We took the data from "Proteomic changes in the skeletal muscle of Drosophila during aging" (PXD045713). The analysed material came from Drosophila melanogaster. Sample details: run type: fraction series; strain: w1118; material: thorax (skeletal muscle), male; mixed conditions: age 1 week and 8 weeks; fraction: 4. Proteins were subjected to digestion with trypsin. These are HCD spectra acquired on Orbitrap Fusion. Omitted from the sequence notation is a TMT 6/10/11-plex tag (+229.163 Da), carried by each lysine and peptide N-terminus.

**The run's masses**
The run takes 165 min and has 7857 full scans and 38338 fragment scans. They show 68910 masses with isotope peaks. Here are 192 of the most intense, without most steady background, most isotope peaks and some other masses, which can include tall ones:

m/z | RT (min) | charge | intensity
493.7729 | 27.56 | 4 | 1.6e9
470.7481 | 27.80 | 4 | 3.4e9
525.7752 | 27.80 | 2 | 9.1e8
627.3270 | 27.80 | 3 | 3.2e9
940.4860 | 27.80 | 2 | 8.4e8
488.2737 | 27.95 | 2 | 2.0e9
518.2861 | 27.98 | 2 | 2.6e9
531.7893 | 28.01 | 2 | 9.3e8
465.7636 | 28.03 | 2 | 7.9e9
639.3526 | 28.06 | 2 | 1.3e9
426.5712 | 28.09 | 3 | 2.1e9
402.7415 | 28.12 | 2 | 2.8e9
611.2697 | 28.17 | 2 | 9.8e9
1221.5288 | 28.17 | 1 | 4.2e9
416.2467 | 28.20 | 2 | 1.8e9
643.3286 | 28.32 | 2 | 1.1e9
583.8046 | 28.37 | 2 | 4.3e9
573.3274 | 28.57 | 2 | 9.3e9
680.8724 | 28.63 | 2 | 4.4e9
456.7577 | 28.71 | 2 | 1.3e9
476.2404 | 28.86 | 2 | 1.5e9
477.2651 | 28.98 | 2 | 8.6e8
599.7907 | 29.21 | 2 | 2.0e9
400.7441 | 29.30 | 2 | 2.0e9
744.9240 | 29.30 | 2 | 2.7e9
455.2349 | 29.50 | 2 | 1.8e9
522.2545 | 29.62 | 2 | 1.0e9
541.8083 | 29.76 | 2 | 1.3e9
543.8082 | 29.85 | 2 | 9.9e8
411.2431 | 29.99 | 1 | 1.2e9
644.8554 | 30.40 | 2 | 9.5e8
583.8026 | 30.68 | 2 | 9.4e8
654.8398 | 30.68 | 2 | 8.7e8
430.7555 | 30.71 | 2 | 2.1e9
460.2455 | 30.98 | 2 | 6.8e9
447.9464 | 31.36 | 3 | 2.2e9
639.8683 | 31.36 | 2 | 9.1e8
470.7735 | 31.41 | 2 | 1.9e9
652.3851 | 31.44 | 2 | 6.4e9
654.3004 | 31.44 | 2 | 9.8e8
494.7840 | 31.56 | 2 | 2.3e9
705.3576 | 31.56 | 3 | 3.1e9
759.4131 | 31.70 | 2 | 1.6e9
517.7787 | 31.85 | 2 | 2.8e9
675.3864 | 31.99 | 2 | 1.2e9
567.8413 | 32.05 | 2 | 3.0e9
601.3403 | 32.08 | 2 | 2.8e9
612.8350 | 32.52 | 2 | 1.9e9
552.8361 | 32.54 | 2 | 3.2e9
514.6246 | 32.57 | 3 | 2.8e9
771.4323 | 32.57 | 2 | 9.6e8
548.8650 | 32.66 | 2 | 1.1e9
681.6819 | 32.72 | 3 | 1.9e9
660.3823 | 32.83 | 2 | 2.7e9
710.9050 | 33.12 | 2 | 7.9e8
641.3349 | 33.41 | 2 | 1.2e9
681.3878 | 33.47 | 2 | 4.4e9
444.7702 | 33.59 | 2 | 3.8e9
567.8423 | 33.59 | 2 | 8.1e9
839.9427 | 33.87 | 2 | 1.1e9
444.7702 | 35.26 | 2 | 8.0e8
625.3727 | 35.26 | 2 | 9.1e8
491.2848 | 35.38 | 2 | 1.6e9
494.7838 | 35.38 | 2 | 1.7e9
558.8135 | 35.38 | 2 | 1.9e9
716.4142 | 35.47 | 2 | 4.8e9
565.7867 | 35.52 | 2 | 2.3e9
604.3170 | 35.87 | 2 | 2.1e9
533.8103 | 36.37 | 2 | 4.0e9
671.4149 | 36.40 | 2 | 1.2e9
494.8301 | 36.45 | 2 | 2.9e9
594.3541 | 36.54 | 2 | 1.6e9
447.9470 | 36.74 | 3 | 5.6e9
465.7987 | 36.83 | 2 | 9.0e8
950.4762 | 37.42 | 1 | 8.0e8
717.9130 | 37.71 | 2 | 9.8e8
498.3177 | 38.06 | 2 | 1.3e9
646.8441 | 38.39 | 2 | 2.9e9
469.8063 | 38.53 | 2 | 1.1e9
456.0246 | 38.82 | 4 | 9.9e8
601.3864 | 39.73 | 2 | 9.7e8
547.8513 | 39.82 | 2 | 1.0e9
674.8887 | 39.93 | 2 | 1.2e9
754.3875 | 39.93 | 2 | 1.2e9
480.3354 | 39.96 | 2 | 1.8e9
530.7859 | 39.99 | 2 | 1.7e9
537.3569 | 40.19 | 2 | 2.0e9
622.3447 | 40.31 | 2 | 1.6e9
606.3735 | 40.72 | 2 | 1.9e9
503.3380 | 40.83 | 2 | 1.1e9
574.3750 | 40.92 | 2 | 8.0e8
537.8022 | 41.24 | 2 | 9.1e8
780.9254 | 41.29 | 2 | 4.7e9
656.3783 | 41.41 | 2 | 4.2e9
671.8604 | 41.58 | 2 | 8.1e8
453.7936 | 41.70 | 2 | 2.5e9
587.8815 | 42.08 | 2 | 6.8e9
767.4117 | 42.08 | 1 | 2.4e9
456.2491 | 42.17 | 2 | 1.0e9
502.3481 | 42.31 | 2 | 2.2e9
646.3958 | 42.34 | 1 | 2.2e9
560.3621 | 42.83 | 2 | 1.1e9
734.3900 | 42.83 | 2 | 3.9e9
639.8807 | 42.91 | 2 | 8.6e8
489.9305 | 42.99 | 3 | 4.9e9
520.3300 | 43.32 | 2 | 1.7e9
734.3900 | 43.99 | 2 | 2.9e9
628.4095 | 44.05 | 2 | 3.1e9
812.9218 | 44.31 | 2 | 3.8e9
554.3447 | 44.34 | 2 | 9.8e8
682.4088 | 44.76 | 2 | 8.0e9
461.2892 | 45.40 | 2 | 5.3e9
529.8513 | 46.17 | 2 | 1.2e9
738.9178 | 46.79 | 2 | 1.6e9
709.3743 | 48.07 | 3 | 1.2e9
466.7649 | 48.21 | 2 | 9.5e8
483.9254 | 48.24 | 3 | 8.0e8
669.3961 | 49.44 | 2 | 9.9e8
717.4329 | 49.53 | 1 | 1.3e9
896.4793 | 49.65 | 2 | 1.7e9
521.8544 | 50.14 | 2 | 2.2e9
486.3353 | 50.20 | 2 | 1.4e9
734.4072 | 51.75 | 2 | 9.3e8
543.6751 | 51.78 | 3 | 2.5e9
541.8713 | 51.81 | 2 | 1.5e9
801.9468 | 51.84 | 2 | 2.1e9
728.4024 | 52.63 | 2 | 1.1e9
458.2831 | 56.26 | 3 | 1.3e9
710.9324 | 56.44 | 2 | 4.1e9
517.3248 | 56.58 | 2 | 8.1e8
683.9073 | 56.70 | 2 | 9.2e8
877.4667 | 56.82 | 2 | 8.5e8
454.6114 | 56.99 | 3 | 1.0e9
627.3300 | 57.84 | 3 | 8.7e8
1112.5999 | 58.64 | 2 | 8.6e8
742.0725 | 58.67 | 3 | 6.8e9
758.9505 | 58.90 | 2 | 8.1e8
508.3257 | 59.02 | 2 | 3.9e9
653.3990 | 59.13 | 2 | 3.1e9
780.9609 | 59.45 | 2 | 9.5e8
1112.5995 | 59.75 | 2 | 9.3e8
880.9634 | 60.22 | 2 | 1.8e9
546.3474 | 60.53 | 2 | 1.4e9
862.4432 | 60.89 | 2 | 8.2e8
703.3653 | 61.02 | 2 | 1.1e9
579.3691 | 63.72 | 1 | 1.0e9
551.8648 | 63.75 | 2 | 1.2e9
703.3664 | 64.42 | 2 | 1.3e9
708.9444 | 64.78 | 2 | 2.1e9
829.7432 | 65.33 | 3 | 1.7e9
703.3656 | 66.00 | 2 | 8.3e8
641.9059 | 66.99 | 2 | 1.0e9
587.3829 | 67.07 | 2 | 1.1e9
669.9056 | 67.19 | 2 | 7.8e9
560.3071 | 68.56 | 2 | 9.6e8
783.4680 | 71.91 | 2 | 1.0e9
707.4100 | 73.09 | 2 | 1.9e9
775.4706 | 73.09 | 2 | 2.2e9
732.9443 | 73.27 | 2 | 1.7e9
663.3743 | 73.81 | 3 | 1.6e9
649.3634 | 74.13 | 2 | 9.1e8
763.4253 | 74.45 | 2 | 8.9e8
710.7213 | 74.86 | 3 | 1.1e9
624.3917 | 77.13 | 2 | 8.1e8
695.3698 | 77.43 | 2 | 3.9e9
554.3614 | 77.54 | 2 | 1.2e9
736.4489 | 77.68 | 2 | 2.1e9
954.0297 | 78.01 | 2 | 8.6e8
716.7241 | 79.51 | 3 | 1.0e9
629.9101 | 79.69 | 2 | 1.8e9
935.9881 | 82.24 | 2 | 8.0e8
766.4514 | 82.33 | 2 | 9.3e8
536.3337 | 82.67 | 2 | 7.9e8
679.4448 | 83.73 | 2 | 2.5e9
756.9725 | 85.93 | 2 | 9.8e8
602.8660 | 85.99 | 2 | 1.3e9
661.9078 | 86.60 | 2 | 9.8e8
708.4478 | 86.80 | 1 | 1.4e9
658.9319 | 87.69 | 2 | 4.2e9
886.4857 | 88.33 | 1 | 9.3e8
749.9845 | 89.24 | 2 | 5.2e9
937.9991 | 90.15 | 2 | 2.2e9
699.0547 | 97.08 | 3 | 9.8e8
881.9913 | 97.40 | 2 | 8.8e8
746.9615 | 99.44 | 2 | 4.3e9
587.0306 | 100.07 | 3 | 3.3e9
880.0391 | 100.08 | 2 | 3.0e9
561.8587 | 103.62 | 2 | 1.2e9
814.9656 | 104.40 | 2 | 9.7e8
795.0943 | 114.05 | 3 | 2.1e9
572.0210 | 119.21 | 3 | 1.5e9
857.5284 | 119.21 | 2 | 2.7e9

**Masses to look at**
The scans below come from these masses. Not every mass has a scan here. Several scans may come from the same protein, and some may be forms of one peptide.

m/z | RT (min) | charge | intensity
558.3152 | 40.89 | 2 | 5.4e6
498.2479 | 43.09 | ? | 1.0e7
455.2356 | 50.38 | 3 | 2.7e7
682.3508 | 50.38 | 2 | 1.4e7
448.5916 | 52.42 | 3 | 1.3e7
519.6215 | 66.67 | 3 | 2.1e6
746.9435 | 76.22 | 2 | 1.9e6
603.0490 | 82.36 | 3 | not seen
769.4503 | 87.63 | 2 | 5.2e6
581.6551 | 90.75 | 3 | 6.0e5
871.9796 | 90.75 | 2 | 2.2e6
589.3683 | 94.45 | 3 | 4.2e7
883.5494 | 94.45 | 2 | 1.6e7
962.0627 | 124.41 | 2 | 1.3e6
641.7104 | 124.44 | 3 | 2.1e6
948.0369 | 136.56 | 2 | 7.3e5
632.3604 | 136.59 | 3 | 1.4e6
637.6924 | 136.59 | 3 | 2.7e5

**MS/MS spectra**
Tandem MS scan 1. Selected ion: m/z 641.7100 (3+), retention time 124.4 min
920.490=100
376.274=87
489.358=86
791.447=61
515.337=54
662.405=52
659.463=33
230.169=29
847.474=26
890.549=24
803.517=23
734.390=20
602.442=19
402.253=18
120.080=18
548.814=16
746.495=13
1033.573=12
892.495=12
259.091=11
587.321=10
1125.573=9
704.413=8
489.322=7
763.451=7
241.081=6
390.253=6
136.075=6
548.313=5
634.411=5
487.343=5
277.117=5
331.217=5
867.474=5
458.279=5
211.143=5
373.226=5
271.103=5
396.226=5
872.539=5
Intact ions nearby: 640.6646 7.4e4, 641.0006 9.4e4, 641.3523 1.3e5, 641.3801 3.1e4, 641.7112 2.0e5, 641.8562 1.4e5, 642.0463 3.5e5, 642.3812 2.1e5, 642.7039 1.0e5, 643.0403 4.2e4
Peptide call: TALFEEISGSGLLK
Assignment confidence: very high
Close rivals: none in contention
Ions assigned:
- 376.27: y1 +K
- 489.36: y2 +L
- 602.44: y3 +L
- 659.46: y4 +G
- 746.50: y5 +S
- 803.52: y6 +G
- 890.55: y7 +S
- 331.22: b1 +T
- 402.25: b2 +A
- 515.34: b3 +L
- 662.41: b4 +F
- 791.45: b5 +E
- 920.49: b6 +E
- 1033.57: b7 +I
- 872.54: y7-H2O
- 487.34: a3
- 634.41: a4
- 763.45: a5
- 892.50: a6
- 241.08: EE-H2O internal
- 259.09: EE internal
- 277.12: FE internal
- 120.08: immonium F
- 230.17: intact tag

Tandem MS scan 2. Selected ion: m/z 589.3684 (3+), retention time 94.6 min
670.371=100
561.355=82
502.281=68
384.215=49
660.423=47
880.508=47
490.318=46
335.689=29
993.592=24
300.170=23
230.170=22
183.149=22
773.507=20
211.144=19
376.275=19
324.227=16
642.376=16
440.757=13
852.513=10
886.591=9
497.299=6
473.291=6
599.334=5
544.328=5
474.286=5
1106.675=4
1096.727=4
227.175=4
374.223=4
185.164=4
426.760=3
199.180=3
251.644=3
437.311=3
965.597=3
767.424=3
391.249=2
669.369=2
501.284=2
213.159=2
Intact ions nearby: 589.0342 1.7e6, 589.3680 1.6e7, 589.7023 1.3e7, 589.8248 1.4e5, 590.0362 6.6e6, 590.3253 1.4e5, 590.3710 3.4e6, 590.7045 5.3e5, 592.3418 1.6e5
Peptide call: GSQPAPILLVANK
Assignment confidence: very high
Close rivals: none in contention
Ions assigned:
- 376.28: y1 +K
- 490.32: y2 +N
- 561.36: y3 +A
- 660.42: y4 +V
- 773.51: y5 +L
- 886.59: y6 +L
- 1096.73: y8 +PI
- 374.22: b2 +GS
- 502.28: b3 +Q
- 599.33: b4 +P
- 670.37: b5 +A
- 767.42: b6 +P
- 880.51: b7 +I
- 993.59: b8 +L
- 1106.68: b9 +L
- 473.29: y2-NH3
- 544.33: y3-NH3
- 474.29: a3
- 642.38: a5
- 852.51: a7
- 965.60: a8
- 183.15: PI-CO internal
- 185.16: LV-CO internal
- 199.18: IL-CO internal
- 211.14: PI internal
- 213.16: LV internal
- 227.18: IL internal
- 324.23: PIL internal
- 437.31: PILL internal
- 230.17: intact tag

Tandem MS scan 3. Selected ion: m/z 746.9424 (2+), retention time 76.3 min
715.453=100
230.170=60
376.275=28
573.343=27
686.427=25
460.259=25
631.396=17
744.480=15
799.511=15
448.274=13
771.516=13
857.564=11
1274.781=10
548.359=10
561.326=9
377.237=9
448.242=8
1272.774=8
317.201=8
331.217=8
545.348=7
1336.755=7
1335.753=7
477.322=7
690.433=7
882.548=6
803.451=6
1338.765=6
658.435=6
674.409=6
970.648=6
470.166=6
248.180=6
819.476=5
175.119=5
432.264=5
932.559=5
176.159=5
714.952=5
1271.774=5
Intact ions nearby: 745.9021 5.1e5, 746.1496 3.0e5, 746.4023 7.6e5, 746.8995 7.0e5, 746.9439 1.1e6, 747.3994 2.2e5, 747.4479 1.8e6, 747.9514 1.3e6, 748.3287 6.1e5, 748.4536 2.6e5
Peptide call: SMLLESNLK
Assignment confidence: very high
Close rivals: none in contention
Ions assigned:
- 376.28: y1 +K
- 690.43: y4 +SNL
- 819.48: y5 +E
- 932.56: y6 +L
- 317.20: b1 +S
- 448.24: b2 +M
- 561.33: b3 +L
- 674.41: b4 +L
- 803.45: b5 +E
- 230.17: intact tag
Looks chimeric with: TEIIIM[Oxidation]ATK, charge 2, m/z 747.45; its peaks: b2 460.26, y2 477.32, y3 548.36, b3 573.34, b4 686.43, b5 799.51

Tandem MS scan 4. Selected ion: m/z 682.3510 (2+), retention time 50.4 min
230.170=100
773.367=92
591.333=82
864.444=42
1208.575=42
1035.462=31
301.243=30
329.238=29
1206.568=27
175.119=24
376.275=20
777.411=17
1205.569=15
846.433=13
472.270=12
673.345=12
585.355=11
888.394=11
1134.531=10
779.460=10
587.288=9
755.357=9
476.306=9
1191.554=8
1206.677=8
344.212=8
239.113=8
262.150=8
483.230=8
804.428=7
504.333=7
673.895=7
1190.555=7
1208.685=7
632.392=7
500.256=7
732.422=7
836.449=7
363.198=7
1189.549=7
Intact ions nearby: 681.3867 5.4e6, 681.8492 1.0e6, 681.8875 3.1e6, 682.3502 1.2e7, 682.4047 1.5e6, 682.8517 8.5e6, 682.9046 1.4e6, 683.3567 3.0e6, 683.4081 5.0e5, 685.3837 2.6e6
Peptide call: VFDWSHTSR
Assignment confidence: very high
Close rivals: none in contention
Ions assigned:
- 175.12: y1 +R
- 262.15: y2 +S
- 363.20: y3 +T
- 500.26: y4 +H
- 587.29: y5 +S
- 773.37: y6 +W
- 888.39: y7 +D
- 1035.46: y8 +F
- 329.24: b1 +V
- 476.31: b2 +F
- 591.33: b3 +D
- 777.41: b4 +W
- 864.44: b5 +S
- 483.23: y4-NH3
- 755.36: y6-H2O
- 846.43: b5-H2O
- 301.24: a1
- 836.45: a5
- 673.35: prec-H2O++
- 239.11: HT internal
- 230.17: intact tag
Looks chimeric with: NQLFQQK, charge 2, m/z 682.41; its peaks: y1 376.28, b2 472.27, y2 504.33, b3 585.36, y3 632.39, b4 732.42, y4 779.46

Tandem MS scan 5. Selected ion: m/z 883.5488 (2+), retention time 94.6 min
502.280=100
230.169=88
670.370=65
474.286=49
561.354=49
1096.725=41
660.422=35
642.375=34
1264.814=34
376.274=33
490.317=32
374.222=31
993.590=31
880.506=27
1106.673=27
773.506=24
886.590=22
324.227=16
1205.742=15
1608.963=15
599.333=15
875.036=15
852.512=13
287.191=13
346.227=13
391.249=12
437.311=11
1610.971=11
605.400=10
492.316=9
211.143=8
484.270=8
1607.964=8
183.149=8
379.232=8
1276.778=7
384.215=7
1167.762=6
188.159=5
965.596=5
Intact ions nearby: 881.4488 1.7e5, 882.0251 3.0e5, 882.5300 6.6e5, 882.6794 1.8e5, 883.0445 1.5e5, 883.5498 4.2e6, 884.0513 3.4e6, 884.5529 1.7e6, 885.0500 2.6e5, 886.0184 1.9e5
The same neutral mass as scan 2, in a different charge state and at about the same time. Shared peaks include scan 2's b9, y1, y2, y3, y4, y5, y6 and y8.
Peptide call: GSQPAPILLVANK
Assignment confidence: very high
Close rivals: none in contention
Ions assigned:
- 376.27: y1 +K
- 490.32: y2 +N
- 561.35: y3 +A
- 660.42: y4 +V
- 773.51: y5 +L
- 886.59: y6 +L
- 1096.73: y8 +PI
- 1167.76: y9 +A
- 1264.81: y10 +P
- 287.19: b1 +G
- 374.22: b2 +S
- 502.28: b3 +Q
- 599.33: b4 +P
- 670.37: b5 +A
- 880.51: b7 +PI
- 993.59: b8 +L
- 1106.67: b9 +L
- 1205.74: b10 +V
- 1276.78: b11 +A
- 484.27: b3-H2O
- 346.23: a2
- 474.29: a3
- 642.38: a5
- 852.51: a7
- 965.60: a8
- 875.04: prec-NH3++
- 183.15: PI-CO internal
- 211.14: PI internal
- 324.23: PIL internal
- 379.23: PAPI internal
- 437.31: PILL internal
- 492.32: PAPIL internal
- 605.40: PAPILL internal
- 230.17: intact tag

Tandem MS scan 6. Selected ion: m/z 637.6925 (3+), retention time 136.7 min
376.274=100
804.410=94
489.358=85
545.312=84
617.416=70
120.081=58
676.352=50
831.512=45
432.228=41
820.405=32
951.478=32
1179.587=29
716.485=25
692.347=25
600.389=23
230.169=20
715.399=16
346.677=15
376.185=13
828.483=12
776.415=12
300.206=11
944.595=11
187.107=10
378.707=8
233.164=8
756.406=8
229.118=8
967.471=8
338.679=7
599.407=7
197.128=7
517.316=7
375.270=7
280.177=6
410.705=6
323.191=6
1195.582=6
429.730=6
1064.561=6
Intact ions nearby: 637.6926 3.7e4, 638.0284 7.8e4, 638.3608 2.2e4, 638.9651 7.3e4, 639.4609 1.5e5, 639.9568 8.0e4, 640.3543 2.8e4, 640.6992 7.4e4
Peptide call: SDIM[Oxidation]QFLDVQLK
Assignment confidence: very high
Close rivals: none in contention
Ions assigned:
- 376.27: y1 +K
- 489.36: y2 +L
- 617.42: y3 +Q
- 716.49: y4 +V
- 831.51: y5 +D
- 944.60: y6 +L
- 432.23: b2 +SD
- 545.31: b3 +I
- 692.35: b4 +M[Oxidation]
- 820.41: b5 +Q
- 967.47: b6 +F
- 1195.58: b8 +LD
- 599.41: y3-H2O
- 600.39: y3-NH3
- 756.41: b5-CH4SO
- 517.32: a3
- 229.12: DI internal
- 376.19: FLD internal
- 120.08: immonium F
- 230.17: intact tag

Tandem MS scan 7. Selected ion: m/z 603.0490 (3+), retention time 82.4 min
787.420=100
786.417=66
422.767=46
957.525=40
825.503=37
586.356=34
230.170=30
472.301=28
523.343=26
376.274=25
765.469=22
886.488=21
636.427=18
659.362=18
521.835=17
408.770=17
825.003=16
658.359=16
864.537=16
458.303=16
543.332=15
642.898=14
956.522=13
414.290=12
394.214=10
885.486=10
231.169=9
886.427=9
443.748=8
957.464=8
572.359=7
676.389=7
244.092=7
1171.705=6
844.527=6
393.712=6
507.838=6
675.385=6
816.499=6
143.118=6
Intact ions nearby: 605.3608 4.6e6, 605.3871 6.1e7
Peptide call: KQEVVELFK
Assignment confidence: very high
Close rivals: none in contention
Ions assigned:
- 376.27: y1 +K
- 523.34: y2 +F
- 636.43: y3 +L
- 765.47: y4 +E
- 864.54: y5 +V
- 844.53: b3 +KQE
- 422.77: b3++
- 472.30: b4++ +V
- 521.84: b5++ +V
- 1171.71: b6 +E
- 586.36: b6++
- 642.90: b7++ +L
- 230.17: intact tag

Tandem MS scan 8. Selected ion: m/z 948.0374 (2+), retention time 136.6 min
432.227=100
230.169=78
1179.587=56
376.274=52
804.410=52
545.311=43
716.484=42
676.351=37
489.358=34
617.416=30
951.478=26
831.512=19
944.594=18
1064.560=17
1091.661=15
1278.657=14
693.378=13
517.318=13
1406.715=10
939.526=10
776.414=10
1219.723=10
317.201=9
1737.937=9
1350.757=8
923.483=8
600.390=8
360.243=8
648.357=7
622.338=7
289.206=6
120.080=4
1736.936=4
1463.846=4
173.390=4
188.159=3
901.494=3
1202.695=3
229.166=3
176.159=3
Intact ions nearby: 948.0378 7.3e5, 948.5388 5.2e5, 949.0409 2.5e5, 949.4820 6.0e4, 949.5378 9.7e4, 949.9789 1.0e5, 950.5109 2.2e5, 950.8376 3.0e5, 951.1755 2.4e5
Relative to scan 6, this peptide measures about 16.00 Da lighter. The peaks in common include scan 6's b2, b3, y1, y2, y3, y4, y5 and y6. Moved by the same mass: scan 6's b4 to 676.35, b5 to 804.41, b6 to 951.48, b8 to 1179.59.
Peptide call: SDIMQFLDVQLK
Assignment confidence: very high
Close rivals: none in contention
Ions assigned:
- 376.27: y1 +K
- 489.36: y2 +L
- 617.42: y3 +Q
- 716.48: y4 +V
- 831.51: y5 +D
- 944.59: y6 +L
- 1091.66: y7 +F
- 1219.72: y8 +Q
- 1350.76: y9 +M
- 1463.85: y10 +I
- 317.20: b1 +S
- 432.23: b2 +D
- 545.31: b3 +I
- 676.35: b4 +M
- 804.41: b5 +Q
- 951.48: b6 +F
- 1064.56: b7 +L
- 1179.59: b8 +D
- 1278.66: b9 +V
- 1406.72: b10 +Q
- 600.39: y3-NH3
- 1202.70: y8-NH3
- 289.21: a1
- 517.32: a3
- 648.36: a4
- 776.41: a5
- 923.48: a6
- 939.53: prec-NH3++
- 120.08: immonium F
- 230.17: intact tag

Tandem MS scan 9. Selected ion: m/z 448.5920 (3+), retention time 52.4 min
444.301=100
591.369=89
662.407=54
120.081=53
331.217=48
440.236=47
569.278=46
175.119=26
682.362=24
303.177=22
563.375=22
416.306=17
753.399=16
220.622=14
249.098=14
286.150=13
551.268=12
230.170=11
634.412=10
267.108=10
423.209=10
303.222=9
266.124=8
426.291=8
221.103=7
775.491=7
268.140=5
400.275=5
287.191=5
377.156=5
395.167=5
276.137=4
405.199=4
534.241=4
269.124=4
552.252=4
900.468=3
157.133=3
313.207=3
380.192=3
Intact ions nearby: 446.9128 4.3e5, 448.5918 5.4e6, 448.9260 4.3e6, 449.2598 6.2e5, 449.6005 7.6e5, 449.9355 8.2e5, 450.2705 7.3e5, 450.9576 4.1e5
Peptide call: TLFALEHQR
Assignment confidence: very high
Close rivals: none in contention
Ions assigned:
- 175.12: y1 +R
- 303.18: y2 +Q
- 440.24: y3 +H
- 220.62: y3++
- 569.28: y4 +E
- 682.36: y5 +L
- 753.40: y6 +A
- 900.47: y7 +F
- 331.22: b1 +T
- 444.30: b2 +L
- 591.37: b3 +F
- 662.41: b4 +A
- 775.49: b5 +L
- 286.15: y2-NH3
- 423.21: y3-NH3
- 551.27: y4-H2O
- 552.25: y4-NH3
- 276.14: y4-H2O++
- 426.29: b2-H2O
- 303.22: a1
- 416.31: a2
- 563.38: a3
- 634.41: a4
- 249.10: EH-H2O internal
- 266.12: HQ internal
- 267.11: EH internal
- 377.16: EHQ-H2O internal
- 380.19: LEH internal
- 395.17: EHQ internal
- 120.08: immonium F
- 230.17: intact tag

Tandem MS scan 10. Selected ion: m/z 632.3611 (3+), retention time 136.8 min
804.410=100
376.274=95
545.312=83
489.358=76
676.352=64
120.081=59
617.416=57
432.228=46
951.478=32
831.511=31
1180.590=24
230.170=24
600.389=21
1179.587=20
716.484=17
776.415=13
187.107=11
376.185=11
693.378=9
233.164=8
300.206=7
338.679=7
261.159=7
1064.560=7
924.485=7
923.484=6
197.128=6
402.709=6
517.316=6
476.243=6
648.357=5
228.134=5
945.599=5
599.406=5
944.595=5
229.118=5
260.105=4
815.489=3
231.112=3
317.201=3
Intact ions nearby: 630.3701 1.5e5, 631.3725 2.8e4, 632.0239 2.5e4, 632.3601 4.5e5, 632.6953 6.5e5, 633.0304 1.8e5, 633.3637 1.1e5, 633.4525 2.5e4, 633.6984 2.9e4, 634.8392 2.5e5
The same neutral mass as scan 8, in a different charge state and at about the same time. Shared peaks include that scan's b7, b8, y1, y2, y3, y4, y5 and y6.
Peptide call: SDIMQFLDVQLK
Assignment confidence: very high
Close rivals: none in contention
Ions assigned:
- 376.27: y1 +K
- 489.36: y2 +L
- 617.42: y3 +Q
- 716.48: y4 +V
- 831.51: y5 +D
- 944.60: y6 +L
- 317.20: b1 +S
- 432.23: b2 +D
- 545.31: b3 +I
- 676.35: b4 +M
- 804.41: b5 +Q
- 951.48: b6 +F
- 1064.56: b7 +L
- 1179.59: b8 +D
- 599.41: y3-H2O
- 600.39: y3-NH3
- 517.32: a3
- 648.36: a4
- 776.42: a5
- 923.48: a6
- 228.13: VQ internal
- 229.12: DI internal
- 233.16: FL-CO internal
- 260.11: MQ internal
- 261.16: FL internal
- 376.19: FLD internal
- 120.08: immonium F
- 230.17: intact tag
- 924.49: a6 M+1
- 945.60: y6 M+1
- 1180.59: b8 M+1

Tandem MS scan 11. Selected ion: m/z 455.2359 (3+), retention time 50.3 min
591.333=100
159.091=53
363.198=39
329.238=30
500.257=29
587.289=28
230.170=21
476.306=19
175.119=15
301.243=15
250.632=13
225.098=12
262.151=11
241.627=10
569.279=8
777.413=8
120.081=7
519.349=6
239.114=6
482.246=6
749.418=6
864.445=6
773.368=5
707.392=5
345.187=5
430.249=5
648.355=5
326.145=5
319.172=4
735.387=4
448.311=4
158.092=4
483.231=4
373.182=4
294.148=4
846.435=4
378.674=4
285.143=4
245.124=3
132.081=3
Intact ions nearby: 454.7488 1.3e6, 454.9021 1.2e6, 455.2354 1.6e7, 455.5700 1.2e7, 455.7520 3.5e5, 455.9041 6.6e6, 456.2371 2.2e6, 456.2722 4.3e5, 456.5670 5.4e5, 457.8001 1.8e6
Same neutral mass as scan 4, at another charge and at about the same time. Recurring here: that scan's b4, b5, y1, y2, y3, y4, y5 and y6.
Peptide call: VFDWSHTSR
Assignment confidence: very high
Close rivals: none in contention
Ions assigned:
- 175.12: y1 +R
- 262.15: y2 +S
- 363.20: y3 +T
- 500.26: y4 +H
- 250.63: y4++
- 587.29: y5 +S
- 294.15: y5++
- 773.37: y6 +W
- 329.24: b1 +V
- 476.31: b2 +F
- 591.33: b3 +D
- 777.41: b4 +W
- 864.45: b5 +S
- 158.09: y1-NH3
- 245.12: y2-NH3
- 345.19: y3-H2O
- 482.25: y4-H2O
- 483.23: y4-NH3
- 241.63: y4-H2O++
- 569.28: y5-H2O
- 285.14: y5-H2O++
- 378.67: y6-NH3++
- 846.44: b5-H2O
- 301.24: a1
- 448.31: a2
- 749.42: a4
- 225.10: SH internal
- 239.11: HT internal
- 326.15: SHT internal
- 120.08: immonium F
- 159.09: immonium W
- 230.17: intact tag

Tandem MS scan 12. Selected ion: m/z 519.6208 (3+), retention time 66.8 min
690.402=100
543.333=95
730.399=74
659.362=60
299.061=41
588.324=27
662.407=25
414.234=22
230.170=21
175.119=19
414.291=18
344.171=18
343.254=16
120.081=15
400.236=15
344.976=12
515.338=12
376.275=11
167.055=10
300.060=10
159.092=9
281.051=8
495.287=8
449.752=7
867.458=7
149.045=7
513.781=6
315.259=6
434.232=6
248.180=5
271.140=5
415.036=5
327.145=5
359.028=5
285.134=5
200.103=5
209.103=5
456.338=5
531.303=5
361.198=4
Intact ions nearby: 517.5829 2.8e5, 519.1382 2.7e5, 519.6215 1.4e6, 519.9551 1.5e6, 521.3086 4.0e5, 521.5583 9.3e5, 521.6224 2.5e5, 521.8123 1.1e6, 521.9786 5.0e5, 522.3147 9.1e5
Peptide call: LAEFHAAGAVWR
Assignment confidence: very high
Close rivals: none in contention
Ions assigned:
- 175.12: y1 +R
- 361.20: y2 +W
- 531.30: y4 +AV
- 588.32: y5 +G
- 659.36: y6 +A
- 730.40: y7 +A
- 867.46: y8 +H
- 434.23: y8++
- 343.25: b1 +L
- 414.29: b2 +A
- 543.33: b3 +E
- 690.40: b4 +F
- 414.23: b5++ +H
- 449.75: b6++ +A
- 513.78: b8++ +AG
- 344.17: y2-NH3
- 315.26: a1
- 515.34: a3
- 662.41: a4
- 200.10: AAG internal
- 209.10: HA internal
- 271.14: AAGA internal
- 285.13: FH internal
- 120.08: immonium F
- 159.09: immonium W
- 230.17: intact tag

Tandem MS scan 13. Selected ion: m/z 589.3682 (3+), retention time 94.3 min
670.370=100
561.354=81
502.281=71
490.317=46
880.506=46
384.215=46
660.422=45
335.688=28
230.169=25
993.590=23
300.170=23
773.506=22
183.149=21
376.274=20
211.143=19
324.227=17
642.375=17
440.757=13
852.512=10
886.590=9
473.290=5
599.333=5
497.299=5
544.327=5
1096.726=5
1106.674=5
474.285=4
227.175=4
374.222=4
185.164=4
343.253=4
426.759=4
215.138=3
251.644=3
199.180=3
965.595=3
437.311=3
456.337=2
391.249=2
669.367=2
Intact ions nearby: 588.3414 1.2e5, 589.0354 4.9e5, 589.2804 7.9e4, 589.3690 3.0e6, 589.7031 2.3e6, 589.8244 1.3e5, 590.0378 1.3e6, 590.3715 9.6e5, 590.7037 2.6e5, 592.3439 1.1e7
The same neutral mass as scan 5, in a different charge state and at about the same time. The peaks in common include scan 5's b9, y1, y2, y3, y4, y5, y6 and y8.
Peptide call: GSQPAPILLVANK
Assignment confidence: very high
Close rivals: none in contention
Ions assigned:
- 376.27: y1 +K
- 490.32: y2 +N
- 561.35: y3 +A
- 660.42: y4 +V
- 773.51: y5 +L
- 886.59: y6 +L
- 1096.73: y8 +PI
- 374.22: b2 +GS
- 502.28: b3 +Q
- 599.33: b4 +P
- 670.37: b5 +A
- 880.51: b7 +PI
- 993.59: b8 +L
- 1106.67: b9 +L
- 473.29: y2-NH3
- 544.33: y3-NH3
- 474.29: a3
- 642.38: a5
- 852.51: a7
- 965.60: a8
- 183.15: PI-CO internal
- 199.18: IL-CO internal
- 211.14: PI internal
- 227.18: IL internal
- 324.23: PIL internal
- 437.31: PILL internal
- 230.17: intact tag

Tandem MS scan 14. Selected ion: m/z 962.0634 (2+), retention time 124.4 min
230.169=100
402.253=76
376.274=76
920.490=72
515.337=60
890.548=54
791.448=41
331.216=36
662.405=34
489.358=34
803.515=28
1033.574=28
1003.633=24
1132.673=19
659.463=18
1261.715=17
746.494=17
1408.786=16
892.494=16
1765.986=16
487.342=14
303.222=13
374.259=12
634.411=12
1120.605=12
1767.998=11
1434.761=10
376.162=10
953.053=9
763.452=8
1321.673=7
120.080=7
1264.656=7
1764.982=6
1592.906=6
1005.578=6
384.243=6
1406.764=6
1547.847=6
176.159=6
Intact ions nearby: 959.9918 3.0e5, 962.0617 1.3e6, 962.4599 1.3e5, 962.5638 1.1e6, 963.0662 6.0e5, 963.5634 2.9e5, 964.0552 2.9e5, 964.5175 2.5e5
Same neutral mass as scan 1, at another charge and at about the same time. Shared peaks include that scan's b6, b7, y1, y2, y4, y5, y6 and y7.
Peptide call: TALFEEISGSGLLK
Assignment confidence: very high
Close rivals: none in contention
Ions assigned:
- 376.27: y1 +K
- 489.36: y2 +L
- 659.46: y4 +GL
- 746.49: y5 +S
- 803.52: y6 +G
- 890.55: y7 +S
- 1003.63: y8 +I
- 1132.67: y9 +E
- 1261.72: y10 +E
- 1408.79: y11 +F
- 1592.91: y13 +AL
- 331.22: b1 +T
- 402.25: b2 +A
- 515.34: b3 +L
- 662.41: b4 +F
- 791.45: b5 +E
- 920.49: b6 +E
- 1033.57: b7 +I
- 1120.61: b8 +S
- 1264.66: b10 +GS
- 1321.67: b11 +G
- 1434.76: b12 +L
- 1547.85: b13 +L
- 384.24: b2-H2O
- 303.22: a1
- 374.26: a2
- 487.34: a3
- 634.41: a4
- 763.45: a5
- 892.49: a6
- 1005.58: a7
- 1406.76: a12
- 953.05: prec-H2O++
- 120.08: immonium F
- 230.17: intact tag

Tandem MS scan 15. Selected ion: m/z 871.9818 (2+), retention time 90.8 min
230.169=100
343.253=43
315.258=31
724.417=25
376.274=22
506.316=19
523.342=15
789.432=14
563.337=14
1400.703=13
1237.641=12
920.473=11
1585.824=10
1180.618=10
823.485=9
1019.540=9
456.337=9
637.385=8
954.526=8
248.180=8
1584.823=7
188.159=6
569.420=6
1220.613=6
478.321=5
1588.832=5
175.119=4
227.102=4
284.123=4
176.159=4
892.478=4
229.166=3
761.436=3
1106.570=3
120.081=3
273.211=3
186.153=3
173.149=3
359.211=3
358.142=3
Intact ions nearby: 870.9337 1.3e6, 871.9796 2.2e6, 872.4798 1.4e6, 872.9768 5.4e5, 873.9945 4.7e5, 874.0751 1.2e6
Peptide call: IYGPEMVSNFK
Assignment confidence: very high
Close rivals: none in contention
Ions assigned:
- 376.27: y1 +K
- 523.34: y2 +F
- 637.39: y3 +N
- 724.42: y4 +S
- 823.49: y5 +V
- 954.53: y6 +M
- 1180.62: y8 +PE
- 1237.64: y9 +G
- 1400.70: y10 +Y
- 343.25: b1 +I
- 506.32: b2 +Y
- 563.34: b3 +G
- 789.43: b5 +PE
- 920.47: b6 +M
- 1019.54: b7 +V
- 1106.57: b8 +S
- 1220.61: b9 +N
- 315.26: a1
- 478.32: a2
- 761.44: a5
- 892.48: a6
- 227.10: PE internal
- 284.12: GPE internal
- 358.14: PEM internal
- 120.08: immonium F
- 230.17: intact tag

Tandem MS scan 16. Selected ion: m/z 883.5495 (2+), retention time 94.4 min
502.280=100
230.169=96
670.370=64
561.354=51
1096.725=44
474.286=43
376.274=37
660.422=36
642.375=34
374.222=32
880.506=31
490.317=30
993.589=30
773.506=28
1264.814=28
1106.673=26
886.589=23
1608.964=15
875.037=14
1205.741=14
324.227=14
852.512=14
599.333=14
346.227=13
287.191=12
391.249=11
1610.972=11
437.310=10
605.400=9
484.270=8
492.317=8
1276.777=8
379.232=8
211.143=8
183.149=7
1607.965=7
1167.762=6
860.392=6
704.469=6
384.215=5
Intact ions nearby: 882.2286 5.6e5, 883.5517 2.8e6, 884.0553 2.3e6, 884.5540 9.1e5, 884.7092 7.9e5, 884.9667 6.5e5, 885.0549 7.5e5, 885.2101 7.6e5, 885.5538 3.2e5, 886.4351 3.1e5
Same neutral mass as scan 2, in a different charge state and at about the same time. Recurring here: that scan's b9, y1, y2, y3, y4, y5, y6 and y8.
Peptide call: GSQPAPILLVANK
Assignment confidence: very high
Close rivals: none in contention
Ions assigned:
- 376.27: y1 +K
- 490.32: y2 +N
- 561.35: y3 +A
- 660.42: y4 +V
- 773.51: y5 +L
- 886.59: y6 +L
- 1096.73: y8 +PI
- 1167.76: y9 +A
- 1264.81: y10 +P
- 287.19: b1 +G
- 374.22: b2 +S
- 502.28: b3 +Q
- 599.33: b4 +P
- 670.37: b5 +A
- 880.51: b7 +PI
- 993.59: b8 +L
- 1106.67: b9 +L
- 1205.74: b10 +V
- 1276.78: b11 +A
- 484.27: b3-H2O
- 346.23: a2
- 474.29: a3
- 642.38: a5
- 852.51: a7
- 875.04: prec-NH3++
- 183.15: PI-CO internal
- 211.14: PI internal
- 324.23: PIL internal
- 379.23: PAPI internal
- 437.31: PILL internal
- 492.32: PAPIL internal
- 605.40: PAPILL internal
- 230.17: intact tag

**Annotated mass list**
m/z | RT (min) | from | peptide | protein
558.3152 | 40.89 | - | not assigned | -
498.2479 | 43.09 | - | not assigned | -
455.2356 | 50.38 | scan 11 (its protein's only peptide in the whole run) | VFDWSHTSR | bor (rests on one peptide)
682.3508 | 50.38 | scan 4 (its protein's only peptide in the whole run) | VFDWSHTSR | bor (rests on one peptide)
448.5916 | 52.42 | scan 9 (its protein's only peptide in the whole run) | TLFALEHQR | Myo31DF (rests on one peptide)
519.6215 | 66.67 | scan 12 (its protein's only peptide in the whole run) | LAEFHAAGAVWR | Uncharacterized protein, isoform B (A0A0B4KGX8) (rests on one peptide)
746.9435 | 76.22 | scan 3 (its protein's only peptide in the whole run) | SMLLESNLK | RE15216p (Q8MS38) (rests on one peptide)
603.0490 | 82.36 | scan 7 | KQEVVELFK | SMC1
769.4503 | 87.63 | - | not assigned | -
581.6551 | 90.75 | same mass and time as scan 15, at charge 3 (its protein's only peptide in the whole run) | IYGPEMVSNFK | FI17836p1 (Q9VCR4) (rests on one peptide)
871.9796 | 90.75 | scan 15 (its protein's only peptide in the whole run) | IYGPEMVSNFK | FI17836p1 (Q9VCR4) (rests on one peptide)
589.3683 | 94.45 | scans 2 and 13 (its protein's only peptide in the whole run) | GSQPAPILLVANK | Rap2l (rests on one peptide)
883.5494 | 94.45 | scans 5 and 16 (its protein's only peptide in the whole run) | GSQPAPILLVANK | Rap2l (rests on one peptide)
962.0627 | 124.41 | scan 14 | TALFEEISGSGLLK | SMC1
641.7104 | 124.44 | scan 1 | TALFEEISGSGLLK | SMC1
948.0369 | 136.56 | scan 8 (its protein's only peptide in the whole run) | SDIMQFLDVQLK | Jheh1 (rests on one peptide)
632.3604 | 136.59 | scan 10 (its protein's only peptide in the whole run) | SDIMQFLDVQLK | Jheh1 (rests on one peptide)
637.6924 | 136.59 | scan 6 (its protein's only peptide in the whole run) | SDIM[Oxidation]QFLDVQLK | Jheh1 (rests on one peptide)

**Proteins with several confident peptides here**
- Scans 1, 7 and 14: 2 peptides of Structural maintenance of chromosomes protein (SMC1, Q9VCD8). These scans cover residues 175-188 and 523-531 of its 1238 residues.